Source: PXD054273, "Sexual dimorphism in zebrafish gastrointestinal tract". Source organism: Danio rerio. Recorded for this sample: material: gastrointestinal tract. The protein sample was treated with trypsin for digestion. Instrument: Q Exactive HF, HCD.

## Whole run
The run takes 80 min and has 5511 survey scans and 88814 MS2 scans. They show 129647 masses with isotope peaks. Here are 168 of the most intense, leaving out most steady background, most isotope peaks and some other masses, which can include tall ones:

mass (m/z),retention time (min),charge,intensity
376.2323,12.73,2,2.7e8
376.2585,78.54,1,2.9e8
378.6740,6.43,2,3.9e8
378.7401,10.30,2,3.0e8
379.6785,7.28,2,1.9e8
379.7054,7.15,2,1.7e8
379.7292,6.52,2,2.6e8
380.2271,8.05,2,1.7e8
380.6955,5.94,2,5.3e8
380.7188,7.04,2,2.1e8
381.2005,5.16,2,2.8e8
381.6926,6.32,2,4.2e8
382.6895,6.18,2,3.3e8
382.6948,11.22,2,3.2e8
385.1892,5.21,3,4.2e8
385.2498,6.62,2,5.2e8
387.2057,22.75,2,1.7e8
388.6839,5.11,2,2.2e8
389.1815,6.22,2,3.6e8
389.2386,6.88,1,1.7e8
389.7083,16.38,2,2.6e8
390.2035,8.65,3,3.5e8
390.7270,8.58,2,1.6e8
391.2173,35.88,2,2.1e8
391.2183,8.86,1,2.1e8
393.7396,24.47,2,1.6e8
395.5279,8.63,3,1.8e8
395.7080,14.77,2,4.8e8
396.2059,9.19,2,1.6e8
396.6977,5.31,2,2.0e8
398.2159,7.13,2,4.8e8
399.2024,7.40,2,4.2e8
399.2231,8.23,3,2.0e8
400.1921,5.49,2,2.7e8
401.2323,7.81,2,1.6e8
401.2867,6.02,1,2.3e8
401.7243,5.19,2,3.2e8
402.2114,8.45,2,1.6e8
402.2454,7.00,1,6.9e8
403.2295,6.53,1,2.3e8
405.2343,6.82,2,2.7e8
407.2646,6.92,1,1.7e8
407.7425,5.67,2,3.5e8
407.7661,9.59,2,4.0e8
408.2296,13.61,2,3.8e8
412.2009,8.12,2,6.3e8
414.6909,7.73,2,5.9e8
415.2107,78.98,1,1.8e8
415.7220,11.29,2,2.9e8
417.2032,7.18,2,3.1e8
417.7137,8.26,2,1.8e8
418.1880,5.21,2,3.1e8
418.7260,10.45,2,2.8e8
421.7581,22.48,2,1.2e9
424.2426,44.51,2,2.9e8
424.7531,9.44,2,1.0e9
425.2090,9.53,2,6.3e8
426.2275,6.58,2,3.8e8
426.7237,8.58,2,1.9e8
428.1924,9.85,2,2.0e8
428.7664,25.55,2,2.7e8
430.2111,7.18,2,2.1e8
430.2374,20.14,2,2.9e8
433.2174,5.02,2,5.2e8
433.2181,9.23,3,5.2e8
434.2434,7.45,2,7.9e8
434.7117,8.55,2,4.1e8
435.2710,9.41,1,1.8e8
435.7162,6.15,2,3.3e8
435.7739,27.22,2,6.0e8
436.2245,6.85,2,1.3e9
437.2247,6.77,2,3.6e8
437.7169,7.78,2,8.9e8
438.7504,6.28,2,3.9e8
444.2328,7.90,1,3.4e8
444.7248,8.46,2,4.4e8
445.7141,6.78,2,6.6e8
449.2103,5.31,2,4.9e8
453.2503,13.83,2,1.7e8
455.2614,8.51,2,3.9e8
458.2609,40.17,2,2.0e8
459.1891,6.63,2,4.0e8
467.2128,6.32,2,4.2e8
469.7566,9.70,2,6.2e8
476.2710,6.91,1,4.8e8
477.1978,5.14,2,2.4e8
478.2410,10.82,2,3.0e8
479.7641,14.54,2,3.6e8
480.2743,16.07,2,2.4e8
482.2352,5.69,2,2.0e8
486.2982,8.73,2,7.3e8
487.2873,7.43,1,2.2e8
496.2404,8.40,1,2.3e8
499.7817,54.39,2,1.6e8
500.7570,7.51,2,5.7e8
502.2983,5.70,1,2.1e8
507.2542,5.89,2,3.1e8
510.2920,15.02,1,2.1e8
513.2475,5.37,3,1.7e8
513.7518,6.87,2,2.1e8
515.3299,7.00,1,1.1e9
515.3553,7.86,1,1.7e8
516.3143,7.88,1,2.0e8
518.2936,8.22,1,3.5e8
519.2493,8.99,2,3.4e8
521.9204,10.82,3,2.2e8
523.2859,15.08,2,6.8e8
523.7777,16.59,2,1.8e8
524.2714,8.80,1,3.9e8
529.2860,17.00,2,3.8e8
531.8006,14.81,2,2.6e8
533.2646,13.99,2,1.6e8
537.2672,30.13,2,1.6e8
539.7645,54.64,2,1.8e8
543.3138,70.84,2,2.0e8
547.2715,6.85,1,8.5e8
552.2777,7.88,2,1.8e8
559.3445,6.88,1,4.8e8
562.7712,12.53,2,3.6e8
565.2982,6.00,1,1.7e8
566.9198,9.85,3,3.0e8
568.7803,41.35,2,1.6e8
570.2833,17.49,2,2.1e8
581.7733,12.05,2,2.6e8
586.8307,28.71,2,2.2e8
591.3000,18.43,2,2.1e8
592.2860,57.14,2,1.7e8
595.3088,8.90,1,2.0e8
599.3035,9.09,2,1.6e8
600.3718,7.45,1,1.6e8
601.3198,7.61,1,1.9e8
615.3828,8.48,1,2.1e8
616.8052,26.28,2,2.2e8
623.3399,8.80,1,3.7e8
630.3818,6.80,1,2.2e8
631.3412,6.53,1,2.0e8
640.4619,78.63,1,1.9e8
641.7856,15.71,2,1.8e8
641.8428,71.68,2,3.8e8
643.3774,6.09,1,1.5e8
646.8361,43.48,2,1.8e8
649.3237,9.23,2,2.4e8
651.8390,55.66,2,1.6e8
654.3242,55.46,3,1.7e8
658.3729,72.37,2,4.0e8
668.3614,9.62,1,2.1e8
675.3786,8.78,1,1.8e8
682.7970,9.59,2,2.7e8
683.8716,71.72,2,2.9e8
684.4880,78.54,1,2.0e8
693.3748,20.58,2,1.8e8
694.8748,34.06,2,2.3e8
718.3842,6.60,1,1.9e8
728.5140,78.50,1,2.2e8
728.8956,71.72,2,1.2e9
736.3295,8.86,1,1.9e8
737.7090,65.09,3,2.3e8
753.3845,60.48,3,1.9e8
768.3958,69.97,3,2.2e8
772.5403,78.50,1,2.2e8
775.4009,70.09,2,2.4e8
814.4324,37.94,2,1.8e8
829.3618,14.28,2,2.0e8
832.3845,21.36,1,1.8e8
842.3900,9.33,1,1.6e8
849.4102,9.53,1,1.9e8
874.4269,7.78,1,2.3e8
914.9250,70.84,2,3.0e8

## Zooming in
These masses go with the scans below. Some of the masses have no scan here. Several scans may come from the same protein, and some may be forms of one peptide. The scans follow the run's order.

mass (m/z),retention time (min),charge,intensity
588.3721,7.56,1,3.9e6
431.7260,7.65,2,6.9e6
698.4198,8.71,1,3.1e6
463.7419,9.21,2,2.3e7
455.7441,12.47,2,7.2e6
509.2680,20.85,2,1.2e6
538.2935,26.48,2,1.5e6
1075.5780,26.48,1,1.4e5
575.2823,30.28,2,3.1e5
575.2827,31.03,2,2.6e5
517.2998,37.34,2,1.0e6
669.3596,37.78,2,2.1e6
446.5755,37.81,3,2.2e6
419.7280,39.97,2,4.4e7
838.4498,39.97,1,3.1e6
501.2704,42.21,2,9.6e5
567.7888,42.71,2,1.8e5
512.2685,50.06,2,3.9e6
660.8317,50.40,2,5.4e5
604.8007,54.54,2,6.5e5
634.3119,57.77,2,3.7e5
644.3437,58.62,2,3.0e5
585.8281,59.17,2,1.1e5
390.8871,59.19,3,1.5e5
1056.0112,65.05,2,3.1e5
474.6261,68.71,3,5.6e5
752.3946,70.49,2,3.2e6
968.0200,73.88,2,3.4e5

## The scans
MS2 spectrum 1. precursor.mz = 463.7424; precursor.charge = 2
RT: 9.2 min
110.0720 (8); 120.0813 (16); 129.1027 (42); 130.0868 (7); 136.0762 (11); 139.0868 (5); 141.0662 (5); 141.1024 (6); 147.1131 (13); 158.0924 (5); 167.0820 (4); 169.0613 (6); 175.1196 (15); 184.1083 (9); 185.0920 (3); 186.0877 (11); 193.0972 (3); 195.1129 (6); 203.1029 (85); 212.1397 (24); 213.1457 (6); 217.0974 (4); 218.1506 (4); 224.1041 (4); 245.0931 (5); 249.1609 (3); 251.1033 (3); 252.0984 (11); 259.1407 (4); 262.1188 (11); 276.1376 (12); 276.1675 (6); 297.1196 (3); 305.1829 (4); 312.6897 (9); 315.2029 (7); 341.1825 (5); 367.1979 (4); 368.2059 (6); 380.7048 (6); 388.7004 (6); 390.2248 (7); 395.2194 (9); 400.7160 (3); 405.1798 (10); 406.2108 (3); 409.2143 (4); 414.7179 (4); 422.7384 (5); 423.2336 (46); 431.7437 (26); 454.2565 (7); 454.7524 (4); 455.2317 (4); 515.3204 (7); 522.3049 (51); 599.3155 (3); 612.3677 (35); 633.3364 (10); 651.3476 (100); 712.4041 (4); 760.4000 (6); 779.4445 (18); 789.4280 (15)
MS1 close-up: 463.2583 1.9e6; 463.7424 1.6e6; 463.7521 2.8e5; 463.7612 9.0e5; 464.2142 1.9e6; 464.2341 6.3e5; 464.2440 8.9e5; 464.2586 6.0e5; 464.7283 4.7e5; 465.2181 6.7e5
Match: M[+15.9949]KEVFTR [99%]
Peak labels: 175.1196 y(1), 276.1675 y(2), 423.2336 y(3), 522.3049 y(4), 651.3476 y(5), 779.4445 y(6), 390.2248 y(6)(2+), 276.1376 b(2), 405.1798 b(3), 158.0924 y(1)-NH3, 259.1407 y(2)-NH3, 406.2108 y(3)-NH3, 633.3364 y(5)-H2O, 212.1397 b(2)-CH4SO, 341.1825 b(3)-CH4SO, 431.7437 p-CH4SO(2+), 455.2317 p-NH3(2+), 120.0813 imm. F, 213.1457 b(2)-CH4SO+i

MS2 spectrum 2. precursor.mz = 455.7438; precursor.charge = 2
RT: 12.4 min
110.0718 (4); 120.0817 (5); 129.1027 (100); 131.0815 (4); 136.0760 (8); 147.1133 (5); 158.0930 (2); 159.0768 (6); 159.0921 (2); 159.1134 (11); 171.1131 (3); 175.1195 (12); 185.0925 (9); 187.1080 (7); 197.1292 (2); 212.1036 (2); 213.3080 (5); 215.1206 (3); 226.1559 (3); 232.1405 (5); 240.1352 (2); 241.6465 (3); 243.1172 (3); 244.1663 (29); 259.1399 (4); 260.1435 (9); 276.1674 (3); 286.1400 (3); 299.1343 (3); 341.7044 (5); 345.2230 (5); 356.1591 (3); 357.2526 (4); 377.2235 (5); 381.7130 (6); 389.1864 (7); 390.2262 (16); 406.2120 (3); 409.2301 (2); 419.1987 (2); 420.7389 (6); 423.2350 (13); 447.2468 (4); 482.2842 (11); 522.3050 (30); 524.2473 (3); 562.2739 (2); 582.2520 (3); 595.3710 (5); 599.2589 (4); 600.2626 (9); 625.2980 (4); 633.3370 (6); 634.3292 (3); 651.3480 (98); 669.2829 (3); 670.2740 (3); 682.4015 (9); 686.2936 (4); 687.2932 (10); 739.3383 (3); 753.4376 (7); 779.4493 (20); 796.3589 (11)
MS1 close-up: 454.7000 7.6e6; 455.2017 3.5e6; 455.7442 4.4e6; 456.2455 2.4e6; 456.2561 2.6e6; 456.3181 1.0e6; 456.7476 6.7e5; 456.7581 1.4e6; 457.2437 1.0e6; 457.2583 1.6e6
Compared with scan 1, the neutral mass is about 16.00 Da lighter. Recurring here: scan 1's y(1), y(2), y(3), y(4), y(5), y(6) and y(6)(2+). Shifted by that mass: scan 1's b(2) to 260.1435, b(3) to 389.1864.
Match: MKEVFTR [99%]
Peak labels: 175.1195 y(1), 276.1674 y(2), 423.2350 y(3), 522.3050 y(4), 651.3480 y(5), 779.4493 y(6), 390.2262 y(6)(2+), 260.1435 b(2), 389.1864 b(3), 158.0930 y(1)-NH3, 259.1399 y(2)-NH3, 406.2120 y(3)-NH3, 633.3370 y(5)-H2O, 381.7130 y(6)-NH3(2+), 243.1172 b(2)-NH3, 120.0817 imm. F

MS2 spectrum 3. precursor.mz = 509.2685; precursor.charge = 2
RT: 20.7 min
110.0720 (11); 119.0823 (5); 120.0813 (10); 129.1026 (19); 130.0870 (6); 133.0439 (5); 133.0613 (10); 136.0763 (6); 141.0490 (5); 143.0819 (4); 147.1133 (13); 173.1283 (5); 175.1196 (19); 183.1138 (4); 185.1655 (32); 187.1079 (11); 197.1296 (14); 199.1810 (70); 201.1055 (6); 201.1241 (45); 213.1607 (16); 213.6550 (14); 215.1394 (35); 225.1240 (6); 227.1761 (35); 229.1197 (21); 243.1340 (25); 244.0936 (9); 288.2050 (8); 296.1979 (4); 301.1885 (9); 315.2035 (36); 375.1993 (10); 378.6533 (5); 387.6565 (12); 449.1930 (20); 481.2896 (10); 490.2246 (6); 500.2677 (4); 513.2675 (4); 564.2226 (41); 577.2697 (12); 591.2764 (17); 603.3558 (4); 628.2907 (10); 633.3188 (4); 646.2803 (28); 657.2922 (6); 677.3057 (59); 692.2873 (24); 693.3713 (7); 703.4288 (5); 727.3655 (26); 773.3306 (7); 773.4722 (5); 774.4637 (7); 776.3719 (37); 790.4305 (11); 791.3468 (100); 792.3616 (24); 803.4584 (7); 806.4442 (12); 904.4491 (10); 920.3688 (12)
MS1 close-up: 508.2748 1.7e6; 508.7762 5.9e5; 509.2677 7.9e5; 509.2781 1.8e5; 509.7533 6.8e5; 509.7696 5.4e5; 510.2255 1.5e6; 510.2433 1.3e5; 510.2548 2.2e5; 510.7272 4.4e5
Match: LLVDM[+15.9949]DPAK [99%]
Peak labels: 147.1133 y(1), 315.2035 y(3), 577.2697 y(5), 692.2873 y(6), 904.4491 y(8), 227.1761 b(2), 129.1026 y(1)-H2O, 130.0870 y(1)-NH3, 201.1241 y(2)-NH3, 513.2675 y(5)-CH4SO, 727.3655 y(7)-CH4SO, 199.1810 a(2), 500.2677 p-H2O(2+)

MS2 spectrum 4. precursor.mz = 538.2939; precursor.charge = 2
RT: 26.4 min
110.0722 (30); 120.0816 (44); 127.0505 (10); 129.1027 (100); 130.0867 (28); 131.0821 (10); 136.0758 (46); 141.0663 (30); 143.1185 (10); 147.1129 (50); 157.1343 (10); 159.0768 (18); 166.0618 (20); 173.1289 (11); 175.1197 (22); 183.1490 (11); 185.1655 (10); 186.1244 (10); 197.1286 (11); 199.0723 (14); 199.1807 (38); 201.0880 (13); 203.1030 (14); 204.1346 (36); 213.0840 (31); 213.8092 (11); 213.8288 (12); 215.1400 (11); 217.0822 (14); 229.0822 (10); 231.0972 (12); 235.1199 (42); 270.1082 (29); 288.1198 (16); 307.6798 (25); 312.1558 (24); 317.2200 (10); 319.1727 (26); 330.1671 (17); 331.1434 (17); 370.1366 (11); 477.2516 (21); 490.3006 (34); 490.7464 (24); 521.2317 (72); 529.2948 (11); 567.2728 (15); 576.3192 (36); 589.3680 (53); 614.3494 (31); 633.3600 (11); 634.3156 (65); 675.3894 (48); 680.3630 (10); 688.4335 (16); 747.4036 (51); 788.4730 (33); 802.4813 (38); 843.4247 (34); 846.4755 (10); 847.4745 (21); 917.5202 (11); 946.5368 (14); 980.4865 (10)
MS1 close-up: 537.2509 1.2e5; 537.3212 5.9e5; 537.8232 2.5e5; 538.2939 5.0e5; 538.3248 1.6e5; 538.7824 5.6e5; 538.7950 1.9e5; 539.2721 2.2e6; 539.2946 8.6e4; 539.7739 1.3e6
Match: GTEIVVC[+57.0215]AVK [99%]
Peak labels: 147.1129 y(1), 317.2200 y(3), 477.2516 y(4), 576.3192 y(5), 675.3894 y(6), 788.4730 y(7), 917.5202 y(8), 159.0768 b(2), 288.1198 b(3), 129.1027 y(1)-H2O, 130.0867 y(1)-NH3, 141.0663 b(2)-H2O, 270.1082 b(3)-H2O, 131.0821 a(2), 529.2948 p-H2O(2+), 331.1434 VC[+57.0215]A internal

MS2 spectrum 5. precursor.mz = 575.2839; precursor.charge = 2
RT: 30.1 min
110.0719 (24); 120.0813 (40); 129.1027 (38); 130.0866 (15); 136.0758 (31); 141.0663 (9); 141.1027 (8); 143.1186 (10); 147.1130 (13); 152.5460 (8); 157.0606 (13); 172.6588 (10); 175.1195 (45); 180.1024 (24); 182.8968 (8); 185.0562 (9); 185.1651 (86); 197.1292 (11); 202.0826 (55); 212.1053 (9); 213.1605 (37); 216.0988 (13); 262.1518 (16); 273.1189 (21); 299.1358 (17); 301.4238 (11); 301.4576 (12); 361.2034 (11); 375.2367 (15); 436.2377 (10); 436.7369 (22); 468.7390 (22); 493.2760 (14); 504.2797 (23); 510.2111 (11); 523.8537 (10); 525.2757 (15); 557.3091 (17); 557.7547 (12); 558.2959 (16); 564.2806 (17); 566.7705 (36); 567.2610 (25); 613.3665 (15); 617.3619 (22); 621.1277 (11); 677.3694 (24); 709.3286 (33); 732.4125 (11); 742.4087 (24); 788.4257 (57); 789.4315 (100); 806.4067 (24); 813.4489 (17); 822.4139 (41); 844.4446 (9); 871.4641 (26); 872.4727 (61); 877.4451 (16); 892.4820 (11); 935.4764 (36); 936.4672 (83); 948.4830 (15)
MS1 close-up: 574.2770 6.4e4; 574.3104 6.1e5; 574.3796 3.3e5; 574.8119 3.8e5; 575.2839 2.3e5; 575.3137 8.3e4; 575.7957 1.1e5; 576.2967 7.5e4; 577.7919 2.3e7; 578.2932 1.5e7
Match: SNAAELEM[+15.9949]LR [99%]
Peak labels: 175.1195 y(1), 564.2806 y(4), 677.3694 y(5), 806.4067 y(6), 877.4451 y(7), 948.4830 y(8), 202.0826 b(2), 273.1189 b(3), 613.3665 y(5)-CH4SO, 742.4087 y(6)-CH4SO, 813.4489 y(7)-CH4SO, 185.0562 b(2)-NH3, 566.7705 p-NH3(2+)
Probably mixed in: VLM[+15.9949]GNIEISR, charge 2, m/z 574.31; its peaks: 213.1605 b(2), 262.1518 y(2), 375.2367 y(3), 504.2797 y(4), 617.3619 y(5), 788.4257 y(7)

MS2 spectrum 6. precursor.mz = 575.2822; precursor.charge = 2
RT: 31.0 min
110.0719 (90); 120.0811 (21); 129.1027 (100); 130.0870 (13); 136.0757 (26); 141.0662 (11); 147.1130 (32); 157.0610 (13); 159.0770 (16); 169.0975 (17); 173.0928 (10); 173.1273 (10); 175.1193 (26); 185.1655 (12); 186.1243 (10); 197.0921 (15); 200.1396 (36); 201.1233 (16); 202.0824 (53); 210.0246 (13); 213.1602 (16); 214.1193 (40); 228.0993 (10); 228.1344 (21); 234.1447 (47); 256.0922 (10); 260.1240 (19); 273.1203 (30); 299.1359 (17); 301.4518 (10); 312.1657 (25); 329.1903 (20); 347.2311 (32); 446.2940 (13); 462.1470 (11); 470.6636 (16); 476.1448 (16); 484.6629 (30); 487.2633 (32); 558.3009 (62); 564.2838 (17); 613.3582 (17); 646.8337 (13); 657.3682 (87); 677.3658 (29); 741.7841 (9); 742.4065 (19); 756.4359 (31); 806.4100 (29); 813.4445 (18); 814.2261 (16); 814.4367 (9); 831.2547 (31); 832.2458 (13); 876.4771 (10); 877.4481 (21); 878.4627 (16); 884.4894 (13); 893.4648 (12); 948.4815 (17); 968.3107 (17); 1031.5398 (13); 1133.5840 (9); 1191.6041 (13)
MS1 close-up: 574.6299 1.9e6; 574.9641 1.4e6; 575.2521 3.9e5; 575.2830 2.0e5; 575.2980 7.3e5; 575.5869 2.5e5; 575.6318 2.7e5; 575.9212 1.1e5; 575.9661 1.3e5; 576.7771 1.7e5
Same precursor as scan 5. The peaks in common include scan 5's b(2), b(3), y(1), y(4), y(5), y(6), y(7) and y(8).
Match: SNAAELEM[+15.9949]LR [99%]
Peak labels: 175.1193 y(1), 564.2838 y(4), 677.3658 y(5), 806.4100 y(6), 877.4481 y(7), 948.4815 y(8), 202.0824 b(2), 273.1203 b(3), 742.4065 y(6)-CH4SO, 813.4445 y(7)-CH4SO, 884.4894 y(8)-CH4SO, 256.0922 b(3)-NH3

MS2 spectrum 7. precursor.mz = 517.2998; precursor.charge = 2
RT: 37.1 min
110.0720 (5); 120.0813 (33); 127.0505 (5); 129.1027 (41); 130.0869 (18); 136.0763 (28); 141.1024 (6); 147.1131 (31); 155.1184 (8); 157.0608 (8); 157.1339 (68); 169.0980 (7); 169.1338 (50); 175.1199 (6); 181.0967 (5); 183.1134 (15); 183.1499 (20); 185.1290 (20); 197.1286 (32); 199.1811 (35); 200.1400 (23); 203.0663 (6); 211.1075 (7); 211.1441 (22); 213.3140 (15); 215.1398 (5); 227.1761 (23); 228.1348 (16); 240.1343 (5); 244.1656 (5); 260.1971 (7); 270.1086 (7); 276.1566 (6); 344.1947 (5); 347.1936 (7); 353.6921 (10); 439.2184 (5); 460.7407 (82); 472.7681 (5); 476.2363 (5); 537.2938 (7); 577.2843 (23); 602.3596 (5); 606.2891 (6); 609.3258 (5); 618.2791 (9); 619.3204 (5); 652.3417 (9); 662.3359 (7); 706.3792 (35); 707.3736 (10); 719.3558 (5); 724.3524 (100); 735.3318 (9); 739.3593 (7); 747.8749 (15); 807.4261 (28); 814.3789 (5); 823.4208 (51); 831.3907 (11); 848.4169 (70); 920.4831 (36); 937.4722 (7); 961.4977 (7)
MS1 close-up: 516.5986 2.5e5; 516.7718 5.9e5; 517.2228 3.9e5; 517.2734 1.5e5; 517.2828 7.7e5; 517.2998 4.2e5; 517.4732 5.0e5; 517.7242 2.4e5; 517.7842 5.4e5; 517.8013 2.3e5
Match: ILTPGLYEK [99%]
Peak labels: 147.1131 y(1), 276.1566 y(2), 439.2184 y(3), 609.3258 y(5), 706.3792 y(6), 353.6921 y(6)(2+), 807.4261 y(7), 227.1761 b(2), 129.1027 y(1)-H2O, 130.0869 y(1)-NH3, 199.1811 a(2), 136.0763 imm. Y
Probably mixed in: LPVFTEAEK, charge 2, m/z 517.28; its peaks: 211.1441 b(2), 347.1936 y(3), 476.2363 y(4), 577.2843 y(5), 724.3524 y(6), 823.4208 y(7)

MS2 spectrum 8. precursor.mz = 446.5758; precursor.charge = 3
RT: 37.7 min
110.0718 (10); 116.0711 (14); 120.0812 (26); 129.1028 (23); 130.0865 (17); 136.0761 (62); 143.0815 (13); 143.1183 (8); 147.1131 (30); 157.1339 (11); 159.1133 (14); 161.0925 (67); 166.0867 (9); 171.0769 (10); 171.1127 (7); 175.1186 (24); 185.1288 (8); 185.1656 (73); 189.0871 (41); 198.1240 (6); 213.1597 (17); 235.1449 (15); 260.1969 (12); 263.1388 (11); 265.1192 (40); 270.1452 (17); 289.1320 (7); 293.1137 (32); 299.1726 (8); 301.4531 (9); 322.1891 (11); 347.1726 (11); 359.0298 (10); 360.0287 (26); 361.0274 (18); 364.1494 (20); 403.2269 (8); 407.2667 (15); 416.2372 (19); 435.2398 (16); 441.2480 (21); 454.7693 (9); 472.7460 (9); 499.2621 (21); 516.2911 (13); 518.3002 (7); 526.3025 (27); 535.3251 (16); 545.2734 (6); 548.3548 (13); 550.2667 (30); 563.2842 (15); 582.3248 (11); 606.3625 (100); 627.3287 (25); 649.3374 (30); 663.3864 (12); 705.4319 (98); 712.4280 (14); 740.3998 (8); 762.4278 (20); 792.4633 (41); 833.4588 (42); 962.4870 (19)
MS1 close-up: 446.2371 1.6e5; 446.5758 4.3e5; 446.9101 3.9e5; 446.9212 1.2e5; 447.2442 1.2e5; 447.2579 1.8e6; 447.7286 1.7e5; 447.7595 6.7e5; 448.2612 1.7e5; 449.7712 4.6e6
Match: LVYEALVDC[+57.0215]KK [99%]
Peak labels: 147.1131 y(1), 435.2398 y(3), 550.2667 y(4), 649.3374 y(5), 762.4278 y(6), 833.4588 y(7), 962.4870 y(8), 563.2842 y(9)(2+), 213.1597 b(2), 129.1028 y(1)-H2O, 130.0865 y(1)-NH3, 472.7460 y(8)-H2O(2+), 185.1656 a(2), 364.1494 YEA internal, 136.0761 imm. Y
Probably mixed in: TSVAQFIK, charge 2, m/z 447.26; its peaks: 189.0871 b(2), 260.1969 y(2), 407.2667 y(3), 535.3251 y(4), 606.3625 y(5), 705.4319 y(6), 792.4633 y(7)

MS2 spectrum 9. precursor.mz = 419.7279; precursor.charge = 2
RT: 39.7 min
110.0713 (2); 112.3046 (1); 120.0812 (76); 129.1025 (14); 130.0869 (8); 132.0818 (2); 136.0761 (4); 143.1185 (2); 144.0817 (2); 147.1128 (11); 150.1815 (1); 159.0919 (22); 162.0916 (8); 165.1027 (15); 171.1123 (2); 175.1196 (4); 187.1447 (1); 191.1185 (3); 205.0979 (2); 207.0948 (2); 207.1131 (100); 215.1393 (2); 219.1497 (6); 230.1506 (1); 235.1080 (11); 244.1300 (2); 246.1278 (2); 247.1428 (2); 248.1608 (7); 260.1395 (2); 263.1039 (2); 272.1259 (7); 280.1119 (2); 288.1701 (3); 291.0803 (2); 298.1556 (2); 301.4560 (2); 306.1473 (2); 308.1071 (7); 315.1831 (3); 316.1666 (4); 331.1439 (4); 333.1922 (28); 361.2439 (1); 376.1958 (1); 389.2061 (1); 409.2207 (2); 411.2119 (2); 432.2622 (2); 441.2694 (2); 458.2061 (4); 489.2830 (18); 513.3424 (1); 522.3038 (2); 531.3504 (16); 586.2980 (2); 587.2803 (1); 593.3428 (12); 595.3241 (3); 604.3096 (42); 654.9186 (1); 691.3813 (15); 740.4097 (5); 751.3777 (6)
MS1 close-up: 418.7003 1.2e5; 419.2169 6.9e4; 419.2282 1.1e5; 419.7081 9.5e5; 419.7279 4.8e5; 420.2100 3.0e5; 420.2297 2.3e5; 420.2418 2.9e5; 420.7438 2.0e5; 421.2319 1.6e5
Match: FC[+57.0215]IGLTK [98%]
Peak labels: 147.1128 y(1), 248.1608 y(2), 361.2439 y(3), 531.3504 y(5), 691.3813 y(6), 308.1071 b(2), 129.1025 y(1)-H2O, 130.0869 y(1)-NH3, 230.1506 y(2)-H2O, 513.3424 y(5)-H2O, 280.1119 a(2), 411.2119 p-NH3(2+), 331.1439 C[+57.0215]IG internal, 120.0812 imm. F

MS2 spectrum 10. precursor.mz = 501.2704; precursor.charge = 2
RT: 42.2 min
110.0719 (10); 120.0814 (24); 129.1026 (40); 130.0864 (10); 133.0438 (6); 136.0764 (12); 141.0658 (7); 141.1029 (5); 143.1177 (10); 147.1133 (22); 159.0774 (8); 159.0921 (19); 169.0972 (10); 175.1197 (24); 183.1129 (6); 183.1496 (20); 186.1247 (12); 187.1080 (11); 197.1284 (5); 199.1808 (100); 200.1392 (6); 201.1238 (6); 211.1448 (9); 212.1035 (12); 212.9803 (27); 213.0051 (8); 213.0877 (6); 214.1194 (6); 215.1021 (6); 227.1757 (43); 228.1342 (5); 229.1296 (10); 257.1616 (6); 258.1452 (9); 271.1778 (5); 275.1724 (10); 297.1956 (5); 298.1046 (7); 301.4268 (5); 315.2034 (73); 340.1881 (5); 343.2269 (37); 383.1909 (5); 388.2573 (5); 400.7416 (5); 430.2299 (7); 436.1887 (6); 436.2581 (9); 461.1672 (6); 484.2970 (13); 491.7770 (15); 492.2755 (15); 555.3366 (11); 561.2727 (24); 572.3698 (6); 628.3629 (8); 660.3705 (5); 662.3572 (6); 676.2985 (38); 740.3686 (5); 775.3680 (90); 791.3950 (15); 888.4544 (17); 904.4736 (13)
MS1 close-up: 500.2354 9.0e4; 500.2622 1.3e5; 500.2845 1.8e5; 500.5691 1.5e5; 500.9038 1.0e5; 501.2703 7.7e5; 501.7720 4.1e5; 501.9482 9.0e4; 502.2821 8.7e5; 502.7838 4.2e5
Relative to scan 3, this peptide measures about 16.00 Da lighter. Shared peaks include scan 3's b(2), y(1) and y(3). Moved by the same mass: that scan's y(5) to 561.2727, y(6) to 676.2985, y(8) to 888.4544.
Match: LLVDMDPAK [99%]
Peak labels: 147.1133 y(1), 315.2034 y(3), 430.2299 y(4), 561.2727 y(5), 676.2985 y(6), 775.3680 y(7), 888.4544 y(8), 227.1757 b(2), 129.1026 y(1)-H2O, 130.0864 y(1)-NH3, 200.1392 y(2)-H2O, 201.1238 y(2)-NH3, 297.1956 y(3)-H2O, 199.1808 a(2), 141.1029 PA-CO internal, 169.0972 PA internal, 187.1080 VD-CO internal, 213.0877 DP internal, 215.1021 VD internal

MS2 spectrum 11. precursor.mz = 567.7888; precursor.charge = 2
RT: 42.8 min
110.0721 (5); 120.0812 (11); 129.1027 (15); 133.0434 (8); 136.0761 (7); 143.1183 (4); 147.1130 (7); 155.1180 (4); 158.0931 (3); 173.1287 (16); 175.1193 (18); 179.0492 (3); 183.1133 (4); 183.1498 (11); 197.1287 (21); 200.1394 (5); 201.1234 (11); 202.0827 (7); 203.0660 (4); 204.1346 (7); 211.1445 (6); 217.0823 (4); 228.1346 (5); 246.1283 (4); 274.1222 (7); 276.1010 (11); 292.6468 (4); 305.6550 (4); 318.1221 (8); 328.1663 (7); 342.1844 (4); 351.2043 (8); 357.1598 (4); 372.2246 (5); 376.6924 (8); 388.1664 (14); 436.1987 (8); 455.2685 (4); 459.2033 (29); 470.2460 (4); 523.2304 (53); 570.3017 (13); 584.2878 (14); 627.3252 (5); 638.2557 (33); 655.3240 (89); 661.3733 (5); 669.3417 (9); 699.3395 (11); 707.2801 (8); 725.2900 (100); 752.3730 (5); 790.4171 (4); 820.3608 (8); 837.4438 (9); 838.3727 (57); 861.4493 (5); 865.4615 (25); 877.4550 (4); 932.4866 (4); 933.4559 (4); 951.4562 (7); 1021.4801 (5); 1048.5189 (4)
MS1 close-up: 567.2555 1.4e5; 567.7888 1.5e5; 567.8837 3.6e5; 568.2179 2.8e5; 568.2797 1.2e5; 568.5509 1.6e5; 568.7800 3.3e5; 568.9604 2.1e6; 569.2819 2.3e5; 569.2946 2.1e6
Match: SNAAELEMLR selected as M+1 [60%] / other [40%]
Peak labels: 175.1193 y(1), 661.3733 y(5), 790.4171 y(6), 861.4493 y(7), 932.4866 y(8), 202.0827 b(2), 158.0931 y(1)-NH3

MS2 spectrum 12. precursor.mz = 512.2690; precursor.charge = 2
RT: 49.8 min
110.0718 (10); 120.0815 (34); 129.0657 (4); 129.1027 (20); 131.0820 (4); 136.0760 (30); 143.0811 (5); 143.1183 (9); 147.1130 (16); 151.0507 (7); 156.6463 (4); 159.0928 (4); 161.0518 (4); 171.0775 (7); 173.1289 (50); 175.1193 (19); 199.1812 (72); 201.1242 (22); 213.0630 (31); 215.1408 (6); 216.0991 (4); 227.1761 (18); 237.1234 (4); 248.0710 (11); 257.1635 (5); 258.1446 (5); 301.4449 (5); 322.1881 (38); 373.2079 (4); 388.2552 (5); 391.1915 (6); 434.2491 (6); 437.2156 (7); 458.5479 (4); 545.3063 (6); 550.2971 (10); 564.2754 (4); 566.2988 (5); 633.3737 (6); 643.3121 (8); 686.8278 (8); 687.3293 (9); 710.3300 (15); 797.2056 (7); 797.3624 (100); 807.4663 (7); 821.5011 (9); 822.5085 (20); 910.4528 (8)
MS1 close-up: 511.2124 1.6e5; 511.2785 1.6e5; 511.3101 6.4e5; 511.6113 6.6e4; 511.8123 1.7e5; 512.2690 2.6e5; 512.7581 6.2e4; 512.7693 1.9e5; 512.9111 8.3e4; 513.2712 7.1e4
Match: LISC[+57.0215]IDFR [99%]
Peak labels: 175.1193 y(1), 322.1881 y(2), 437.2156 y(3), 550.2971 y(4), 710.3300 y(5), 797.3624 y(6), 910.4528 y(7), 227.1761 b(2), 199.1812 a(2), 173.1289 IS-CO internal, 201.1242 IS internal, 248.0710 SC[+57.0215] internal, 120.0815 imm. F

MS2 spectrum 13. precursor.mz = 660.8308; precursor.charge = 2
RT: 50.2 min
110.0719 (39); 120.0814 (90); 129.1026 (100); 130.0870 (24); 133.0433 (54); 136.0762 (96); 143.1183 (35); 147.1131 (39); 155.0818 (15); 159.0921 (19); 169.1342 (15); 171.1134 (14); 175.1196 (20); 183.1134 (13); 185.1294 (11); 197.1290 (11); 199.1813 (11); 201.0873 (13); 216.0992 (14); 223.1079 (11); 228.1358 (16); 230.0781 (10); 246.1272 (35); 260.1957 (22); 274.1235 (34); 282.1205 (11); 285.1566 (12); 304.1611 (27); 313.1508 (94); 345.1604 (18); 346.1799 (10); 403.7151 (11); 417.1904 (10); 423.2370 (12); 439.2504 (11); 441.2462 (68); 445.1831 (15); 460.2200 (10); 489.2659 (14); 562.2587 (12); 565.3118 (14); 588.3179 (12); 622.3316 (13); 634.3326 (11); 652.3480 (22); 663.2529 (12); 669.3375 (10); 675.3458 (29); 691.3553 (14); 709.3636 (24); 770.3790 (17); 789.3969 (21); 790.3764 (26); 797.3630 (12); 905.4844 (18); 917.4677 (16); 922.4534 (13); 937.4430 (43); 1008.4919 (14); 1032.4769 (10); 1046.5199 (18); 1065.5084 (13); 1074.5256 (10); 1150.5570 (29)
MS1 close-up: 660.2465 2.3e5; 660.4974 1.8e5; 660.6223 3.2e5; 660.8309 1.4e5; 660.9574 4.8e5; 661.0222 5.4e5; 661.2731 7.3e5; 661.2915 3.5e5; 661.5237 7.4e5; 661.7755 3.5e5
Match: AVGGVFDISNADR [99%]
Peak labels: 175.1196 y(1), 562.2587 y(5), 675.3458 y(6), 790.3764 y(7), 937.4430 y(8), 1150.5570 y(11), 171.1134 b(2), 228.1358 b(3), 285.1566 b(4), 460.2200 y(8)-H2O(2+), 143.1183 a(2), 120.0814 imm. F

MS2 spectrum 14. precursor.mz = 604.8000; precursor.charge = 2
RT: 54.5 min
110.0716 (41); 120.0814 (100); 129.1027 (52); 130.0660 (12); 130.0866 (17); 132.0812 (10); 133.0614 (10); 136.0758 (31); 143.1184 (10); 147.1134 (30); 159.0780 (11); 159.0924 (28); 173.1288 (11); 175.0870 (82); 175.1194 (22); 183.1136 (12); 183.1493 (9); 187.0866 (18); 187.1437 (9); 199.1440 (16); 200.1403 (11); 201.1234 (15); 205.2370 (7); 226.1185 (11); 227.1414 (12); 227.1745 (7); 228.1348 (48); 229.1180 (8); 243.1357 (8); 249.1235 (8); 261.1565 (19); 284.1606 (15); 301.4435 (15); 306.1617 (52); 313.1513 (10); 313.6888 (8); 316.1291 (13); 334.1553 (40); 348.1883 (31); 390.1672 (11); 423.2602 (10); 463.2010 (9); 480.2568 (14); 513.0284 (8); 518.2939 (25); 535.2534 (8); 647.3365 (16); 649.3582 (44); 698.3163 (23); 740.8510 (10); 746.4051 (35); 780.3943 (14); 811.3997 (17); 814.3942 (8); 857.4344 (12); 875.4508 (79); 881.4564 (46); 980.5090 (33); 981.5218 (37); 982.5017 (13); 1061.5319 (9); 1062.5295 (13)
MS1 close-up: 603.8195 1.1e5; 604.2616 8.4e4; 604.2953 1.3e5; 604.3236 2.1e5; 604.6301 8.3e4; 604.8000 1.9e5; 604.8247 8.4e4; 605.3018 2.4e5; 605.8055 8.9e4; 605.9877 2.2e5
Match: FWEVEGISNK [99%]
Peak labels: 147.1134 y(1), 261.1565 y(2), 348.1883 y(3), 518.2939 y(5), 647.3365 y(6), 746.4051 y(7), 875.4508 y(8), 1061.5319 y(9), 334.1553 b(2), 463.2010 b(3), 129.1027 y(1)-H2O, 130.0866 y(1)-NH3, 857.4344 y(8)-H2O, 306.1617 a(2), 120.0814 imm. F, 159.0924 imm. W

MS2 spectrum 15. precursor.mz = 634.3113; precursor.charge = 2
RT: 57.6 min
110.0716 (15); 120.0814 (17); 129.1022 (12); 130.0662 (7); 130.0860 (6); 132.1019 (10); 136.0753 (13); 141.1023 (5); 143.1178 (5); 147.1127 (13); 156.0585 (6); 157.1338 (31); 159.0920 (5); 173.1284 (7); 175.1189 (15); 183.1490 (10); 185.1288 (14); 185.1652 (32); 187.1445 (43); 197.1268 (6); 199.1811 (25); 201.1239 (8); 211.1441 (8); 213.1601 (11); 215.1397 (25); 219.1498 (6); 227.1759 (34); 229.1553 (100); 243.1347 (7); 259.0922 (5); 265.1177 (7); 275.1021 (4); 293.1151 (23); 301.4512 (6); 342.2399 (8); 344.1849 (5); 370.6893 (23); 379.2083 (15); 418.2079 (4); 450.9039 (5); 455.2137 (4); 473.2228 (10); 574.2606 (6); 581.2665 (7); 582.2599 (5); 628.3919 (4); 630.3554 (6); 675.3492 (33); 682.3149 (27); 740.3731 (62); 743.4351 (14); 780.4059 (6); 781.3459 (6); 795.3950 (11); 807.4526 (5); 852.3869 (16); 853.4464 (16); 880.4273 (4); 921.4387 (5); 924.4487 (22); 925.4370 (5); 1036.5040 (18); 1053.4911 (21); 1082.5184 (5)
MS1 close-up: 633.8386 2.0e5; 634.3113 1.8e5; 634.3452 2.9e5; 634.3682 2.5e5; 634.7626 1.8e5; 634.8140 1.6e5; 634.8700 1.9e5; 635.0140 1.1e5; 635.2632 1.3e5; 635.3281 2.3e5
Match: TLEEITSD[+57.0215]FR [25%] / other [75%]
Peak labels: 175.1189 y(1), 581.2665 y(4), 682.3149 y(5), 795.3950 y(6), 924.4487 y(7), 1053.4911 y(8), 215.1397 b(2), 344.1849 b(3), 473.2228 b(4), 197.1268 b(2)-H2O, 455.2137 b(4)-H2O, 187.1445 a(2), 120.0814 imm. F

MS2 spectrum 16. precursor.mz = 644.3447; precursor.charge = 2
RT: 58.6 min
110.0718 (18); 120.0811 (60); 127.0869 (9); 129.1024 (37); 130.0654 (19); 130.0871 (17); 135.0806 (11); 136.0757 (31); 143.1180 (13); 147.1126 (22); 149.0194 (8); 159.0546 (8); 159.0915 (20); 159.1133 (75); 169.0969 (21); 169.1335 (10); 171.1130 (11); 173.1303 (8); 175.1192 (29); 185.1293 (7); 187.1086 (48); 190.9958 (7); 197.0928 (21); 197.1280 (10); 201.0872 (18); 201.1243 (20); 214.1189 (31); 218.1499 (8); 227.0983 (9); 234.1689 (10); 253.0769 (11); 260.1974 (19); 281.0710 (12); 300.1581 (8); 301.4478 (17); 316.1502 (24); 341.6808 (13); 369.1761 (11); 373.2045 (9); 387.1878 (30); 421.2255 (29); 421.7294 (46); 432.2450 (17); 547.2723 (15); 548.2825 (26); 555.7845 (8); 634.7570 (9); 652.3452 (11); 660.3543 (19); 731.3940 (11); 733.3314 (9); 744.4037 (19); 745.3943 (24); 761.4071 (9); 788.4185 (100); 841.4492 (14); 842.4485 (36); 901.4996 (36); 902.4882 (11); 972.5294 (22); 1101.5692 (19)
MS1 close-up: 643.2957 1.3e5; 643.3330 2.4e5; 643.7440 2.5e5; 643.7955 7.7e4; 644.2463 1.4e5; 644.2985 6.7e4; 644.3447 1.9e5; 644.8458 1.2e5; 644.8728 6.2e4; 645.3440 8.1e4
Match: SVEALGALDGDLK [99%]
Peak labels: 147.1126 y(1), 260.1974 y(2), 432.2450 y(4), 547.2723 y(5), 660.3543 y(6), 731.3940 y(7), 788.4185 y(8), 901.4996 y(9), 972.5294 y(10), 1101.5692 y(11), 187.1086 b(2), 316.1502 b(3), 387.1878 b(4), 129.1024 y(1)-H2O, 130.0871 y(1)-NH3, 169.0969 b(2)-H2O, 369.1761 b(4)-H2O, 159.1133 a(2), 143.1180 LG-CO internal, 171.1130 LG internal, 185.1293 AL internal, 201.0872 EA internal, 300.1581 VEA internal

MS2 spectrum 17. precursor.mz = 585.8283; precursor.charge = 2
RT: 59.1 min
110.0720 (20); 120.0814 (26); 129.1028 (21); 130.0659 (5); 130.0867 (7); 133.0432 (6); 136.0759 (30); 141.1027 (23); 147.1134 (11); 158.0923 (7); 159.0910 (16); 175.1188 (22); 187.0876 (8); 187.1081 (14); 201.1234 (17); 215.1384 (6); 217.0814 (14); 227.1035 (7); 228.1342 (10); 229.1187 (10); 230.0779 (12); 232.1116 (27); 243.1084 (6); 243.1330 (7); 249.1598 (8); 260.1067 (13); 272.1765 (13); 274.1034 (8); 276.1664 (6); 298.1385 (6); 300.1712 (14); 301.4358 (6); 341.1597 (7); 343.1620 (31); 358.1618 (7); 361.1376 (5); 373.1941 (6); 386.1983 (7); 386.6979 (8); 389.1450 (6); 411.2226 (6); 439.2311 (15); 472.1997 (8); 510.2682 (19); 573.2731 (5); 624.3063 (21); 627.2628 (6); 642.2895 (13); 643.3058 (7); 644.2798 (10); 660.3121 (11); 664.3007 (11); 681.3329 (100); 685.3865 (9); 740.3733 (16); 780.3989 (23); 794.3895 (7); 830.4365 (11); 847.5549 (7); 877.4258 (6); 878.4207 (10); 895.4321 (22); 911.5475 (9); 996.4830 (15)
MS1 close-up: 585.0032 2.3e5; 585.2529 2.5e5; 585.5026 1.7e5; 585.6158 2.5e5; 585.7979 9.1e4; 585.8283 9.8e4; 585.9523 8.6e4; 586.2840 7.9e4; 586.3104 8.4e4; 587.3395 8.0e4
Match: C[+57.0215]VLIM[+15.9949]LLHR [90%]
Peak labels: 175.1188 y(1), 685.3865 y(5), 911.5475 y(7), 260.1067 b(2), 373.1941 b(3), 158.0923 y(1)-NH3, 847.5549 y(7)-CH4SO, 133.0432 a(1), 232.1116 a(2), 110.0720 imm. H
Probably mixed in: LWSDASVTDVGNAYTR, charge 3, m/z 585.62; its peaks: 276.1664 y(2), 300.1712 b(2), 439.2311 y(3), 510.2682 y(4), 624.3063 y(5), 681.3329 y(6), 780.3989 y(7), 895.4321 y(8)

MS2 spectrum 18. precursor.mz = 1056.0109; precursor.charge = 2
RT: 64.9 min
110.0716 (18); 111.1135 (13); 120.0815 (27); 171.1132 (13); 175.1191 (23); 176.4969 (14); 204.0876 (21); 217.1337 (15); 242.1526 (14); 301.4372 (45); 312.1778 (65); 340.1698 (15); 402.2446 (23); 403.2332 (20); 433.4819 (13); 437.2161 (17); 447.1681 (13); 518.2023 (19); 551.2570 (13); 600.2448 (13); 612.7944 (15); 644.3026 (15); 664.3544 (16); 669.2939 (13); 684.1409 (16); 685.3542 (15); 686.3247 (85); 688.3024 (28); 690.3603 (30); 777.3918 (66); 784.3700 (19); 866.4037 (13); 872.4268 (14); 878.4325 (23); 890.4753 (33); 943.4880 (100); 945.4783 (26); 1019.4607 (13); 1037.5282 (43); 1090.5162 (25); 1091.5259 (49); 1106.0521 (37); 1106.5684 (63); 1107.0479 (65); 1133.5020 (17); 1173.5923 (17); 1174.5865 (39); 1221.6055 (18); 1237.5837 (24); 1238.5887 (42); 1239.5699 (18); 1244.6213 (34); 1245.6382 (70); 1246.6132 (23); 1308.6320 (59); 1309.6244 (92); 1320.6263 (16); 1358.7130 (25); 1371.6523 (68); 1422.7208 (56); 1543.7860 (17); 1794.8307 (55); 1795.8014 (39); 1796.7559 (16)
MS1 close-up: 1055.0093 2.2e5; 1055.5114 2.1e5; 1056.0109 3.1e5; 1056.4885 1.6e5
Match: VAATC[+57.0215]NAIAFM[+15.9949]PTDLDQVR selected as M+2 [99%]
Peak labels: 175.1191 y(1), 402.2446 y(3), 943.4880 y(8), 1090.5162 y(9), 1237.5837 y(10), 1308.6320 y(11), 171.1132 b(2), 242.1526 b(3), 688.3024 b(7), 872.4268 b(9), 1173.5923 y(10)-CH4SO, 1244.6213 y(11)-CH4SO, 600.2448 b(6)-NH3, 784.3700 b(8)-NH3, 120.0815 imm. F, 1091.5259 y(9)+i, 1174.5865 y(10)-CH4SO+i, 1238.5887 y(10)+i, 1309.6244 y(11)+i

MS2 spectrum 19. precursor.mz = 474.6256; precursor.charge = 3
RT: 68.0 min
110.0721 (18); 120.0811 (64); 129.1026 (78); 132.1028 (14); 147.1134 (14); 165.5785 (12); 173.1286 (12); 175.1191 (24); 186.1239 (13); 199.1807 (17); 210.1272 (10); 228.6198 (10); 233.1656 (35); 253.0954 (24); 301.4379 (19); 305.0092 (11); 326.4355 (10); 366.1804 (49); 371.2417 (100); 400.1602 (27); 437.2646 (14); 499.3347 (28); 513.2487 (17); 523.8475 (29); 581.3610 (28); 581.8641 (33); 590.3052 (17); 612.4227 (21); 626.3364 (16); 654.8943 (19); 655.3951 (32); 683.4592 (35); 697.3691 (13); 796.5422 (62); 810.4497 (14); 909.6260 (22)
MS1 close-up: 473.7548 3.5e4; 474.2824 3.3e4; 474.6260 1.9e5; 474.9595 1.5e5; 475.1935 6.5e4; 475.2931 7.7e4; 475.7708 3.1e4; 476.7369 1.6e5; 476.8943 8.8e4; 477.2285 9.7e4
Match: LFDHLLALKPVR [99%]
Peak labels: 175.1191 y(1), 371.2417 y(3), 186.1239 y(3)(2+), 499.3347 y(4), 612.4227 y(5), 683.4592 y(6), 796.5422 y(7), 909.6260 y(8), 523.8475 y(9)(2+), 581.3610 y(10)(2+), 654.8943 y(11)(2+), 513.2487 b(4), 626.3364 b(5), 810.4497 b(7), 233.1656 a(2), 253.0954 DH internal, 366.1804 DHL internal, 400.1602 FDH internal, 110.0721 imm. H, 120.0811 imm. F, 581.8641 y(10)(2+)+i

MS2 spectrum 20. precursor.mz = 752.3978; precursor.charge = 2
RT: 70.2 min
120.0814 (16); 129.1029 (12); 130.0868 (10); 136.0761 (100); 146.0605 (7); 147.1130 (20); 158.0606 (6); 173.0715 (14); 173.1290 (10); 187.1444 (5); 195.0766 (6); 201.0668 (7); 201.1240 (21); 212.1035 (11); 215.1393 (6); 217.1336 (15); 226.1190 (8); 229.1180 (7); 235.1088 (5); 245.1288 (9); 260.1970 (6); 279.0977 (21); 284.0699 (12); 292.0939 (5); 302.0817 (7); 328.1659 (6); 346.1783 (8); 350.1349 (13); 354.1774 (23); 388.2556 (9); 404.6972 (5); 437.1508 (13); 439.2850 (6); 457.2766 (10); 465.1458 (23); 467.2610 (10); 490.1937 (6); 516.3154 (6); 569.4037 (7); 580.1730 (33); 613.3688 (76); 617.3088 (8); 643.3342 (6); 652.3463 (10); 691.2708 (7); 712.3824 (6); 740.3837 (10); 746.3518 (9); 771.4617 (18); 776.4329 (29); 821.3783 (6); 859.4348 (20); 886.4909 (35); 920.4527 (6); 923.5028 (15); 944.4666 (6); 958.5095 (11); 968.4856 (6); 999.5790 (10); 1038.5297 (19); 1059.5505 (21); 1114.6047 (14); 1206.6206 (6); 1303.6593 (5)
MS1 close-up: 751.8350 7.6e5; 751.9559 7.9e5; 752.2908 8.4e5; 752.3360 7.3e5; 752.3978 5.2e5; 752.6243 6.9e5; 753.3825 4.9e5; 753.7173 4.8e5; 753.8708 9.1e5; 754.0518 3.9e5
Match: SLPFTVLEC[+57.0215]PNVK [99%]
Peak labels: 147.1130 y(1), 457.2766 y(4), 617.3088 y(5), 746.3518 y(6), 859.4348 y(7), 958.5095 y(8), 1059.5505 y(9), 1206.6206 y(10), 652.3463 y(11)(2+), 201.1240 b(2), 129.1029 y(1)-H2O, 130.0868 y(1)-NH3, 643.3342 y(11)-H2O(2+), 173.1290 a(2), 328.1659 PFT-H2O internal, 346.1783 PFT internal, 120.0814 imm. F

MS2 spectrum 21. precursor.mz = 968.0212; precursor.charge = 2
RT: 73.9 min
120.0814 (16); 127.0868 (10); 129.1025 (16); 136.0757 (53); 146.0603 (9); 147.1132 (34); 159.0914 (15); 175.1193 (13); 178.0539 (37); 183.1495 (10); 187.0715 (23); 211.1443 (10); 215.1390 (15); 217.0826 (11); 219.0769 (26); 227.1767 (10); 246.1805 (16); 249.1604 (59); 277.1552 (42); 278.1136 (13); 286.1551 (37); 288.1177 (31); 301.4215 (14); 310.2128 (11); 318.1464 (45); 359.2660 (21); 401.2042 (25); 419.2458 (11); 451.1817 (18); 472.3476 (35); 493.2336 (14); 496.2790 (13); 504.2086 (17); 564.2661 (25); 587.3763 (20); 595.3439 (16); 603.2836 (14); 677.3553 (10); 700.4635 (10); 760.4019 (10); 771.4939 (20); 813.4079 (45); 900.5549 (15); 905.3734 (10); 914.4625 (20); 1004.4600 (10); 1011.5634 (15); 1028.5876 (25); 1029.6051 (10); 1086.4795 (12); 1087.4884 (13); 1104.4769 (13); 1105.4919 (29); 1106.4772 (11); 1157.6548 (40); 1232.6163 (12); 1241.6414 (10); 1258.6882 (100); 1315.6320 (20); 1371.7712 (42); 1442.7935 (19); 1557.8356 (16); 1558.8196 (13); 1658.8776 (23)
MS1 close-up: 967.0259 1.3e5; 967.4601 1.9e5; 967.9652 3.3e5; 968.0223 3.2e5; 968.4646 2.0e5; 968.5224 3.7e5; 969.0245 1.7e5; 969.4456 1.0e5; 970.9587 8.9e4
Match: YLTDALTEQEALDILVK [99%]
Peak labels: 147.1132 y(1), 246.1805 y(2), 359.2660 y(3), 472.3476 y(4), 587.3763 y(5), 700.4635 y(6), 771.4939 y(7), 900.5549 y(8), 1028.5876 y(9), 1157.6548 y(10), 1258.6882 y(11), 1371.7712 y(12), 1442.7935 y(13), 1557.8356 y(14), 1658.8776 y(15), 277.1552 b(2), 493.2336 b(4), 564.2661 b(5), 677.3553 b(6), 129.1025 y(1)-H2O, 1011.5634 y(9)-NH3, 1241.6414 y(11)-NH3, 760.4019 b(7)-H2O, 249.1604 a(2), 187.0715 DA internal, 215.1390 LT internal, 217.0826 TD internal, 227.1767 IL internal, 288.1177 TDA internal, 401.2042 LTDA internal, 136.0757 imm. Y

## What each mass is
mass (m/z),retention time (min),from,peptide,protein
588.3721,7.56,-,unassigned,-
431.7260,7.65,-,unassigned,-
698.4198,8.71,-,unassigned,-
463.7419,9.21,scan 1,M[+15.9949]KEVFTR,ckba
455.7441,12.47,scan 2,MKEVFTR,ckba
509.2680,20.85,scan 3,LLVDM[+15.9949]DPAK,enosf1
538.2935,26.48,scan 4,GTEIVVC[+57.0215]AVK,enosf1
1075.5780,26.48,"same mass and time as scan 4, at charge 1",GTEIVVC[+57.0215]AVK,enosf1
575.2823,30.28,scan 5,SNAAELEM[+15.9949]LR,agmo
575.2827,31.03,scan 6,SNAAELEM[+15.9949]LR,agmo
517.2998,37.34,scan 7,ILTPGLYEK,ckba
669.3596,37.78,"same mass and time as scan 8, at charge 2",LVYEALVDC[+57.0215]KK,eif3m
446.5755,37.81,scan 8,LVYEALVDC[+57.0215]KK,eif3m
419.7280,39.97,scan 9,FC[+57.0215]IGLTK,ckba
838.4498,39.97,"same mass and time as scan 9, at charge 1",FC[+57.0215]IGLTK,ckba
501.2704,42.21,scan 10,LLVDMDPAK,enosf1
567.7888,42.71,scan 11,SNAAELEMLR selected as M+1 (uncertain),"agmo, if the peptide is right"
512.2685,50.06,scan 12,LISC[+57.0215]IDFR,enosf1
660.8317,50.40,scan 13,AVGGVFDISNADR,ckba
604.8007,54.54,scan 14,FWEVEGISNK,agmo
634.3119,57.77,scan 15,TLEEITSD[+57.0215]FR (only a guess),"enosf1, if the peptide is right"
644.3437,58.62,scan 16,SVEALGALDGDLK,a variant or close relative of ckba
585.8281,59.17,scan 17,C[+57.0215]VLIM[+15.9949]LLHR,agmo
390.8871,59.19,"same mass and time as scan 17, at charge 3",C[+57.0215]VLIM[+15.9949]LLHR,agmo
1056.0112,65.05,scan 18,VAATC[+57.0215]NAIAFM[+15.9949]PTDLDQVR selected as M+2,eif3m
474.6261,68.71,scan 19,LFDHLLALKPVR,eif3m
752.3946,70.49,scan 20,SLPFTVLEC[+57.0215]PNVK,ostc
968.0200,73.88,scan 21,YLTDALTEQEALDILVK,enosf1

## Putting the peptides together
- Scans 1, 2, 7, 9, 13 and 16: 5 peptides of Creatine kinase, brain a isoform X2 (ckba, A0AC58H1L3) or of its close relatives.
- Scans 3, 4, 10, 12 and 21: 4 peptides of Mitochondrial enolase superfamily member 1 (enosf1, F1Q510). These scans cover residues 60-69 and 136-169 of its 441 residues. Scan 15 may belong here too.
- Scans 5, 6, 14 and 17: 3 peptides of Alkylglycerol monooxygenase (agmo, Q6NYE4). These scans cover residues 284-293 and 386-404 of its 446 residues. Scan 11 may belong here too.
- Scans 8, 18 and 19: 3 peptides of Eukaryotic translation initiation factor 3 subunit M (eif3m, B2GPT2). These scans cover residues 130-148, 167-177 and 219-230 of its 375 residues.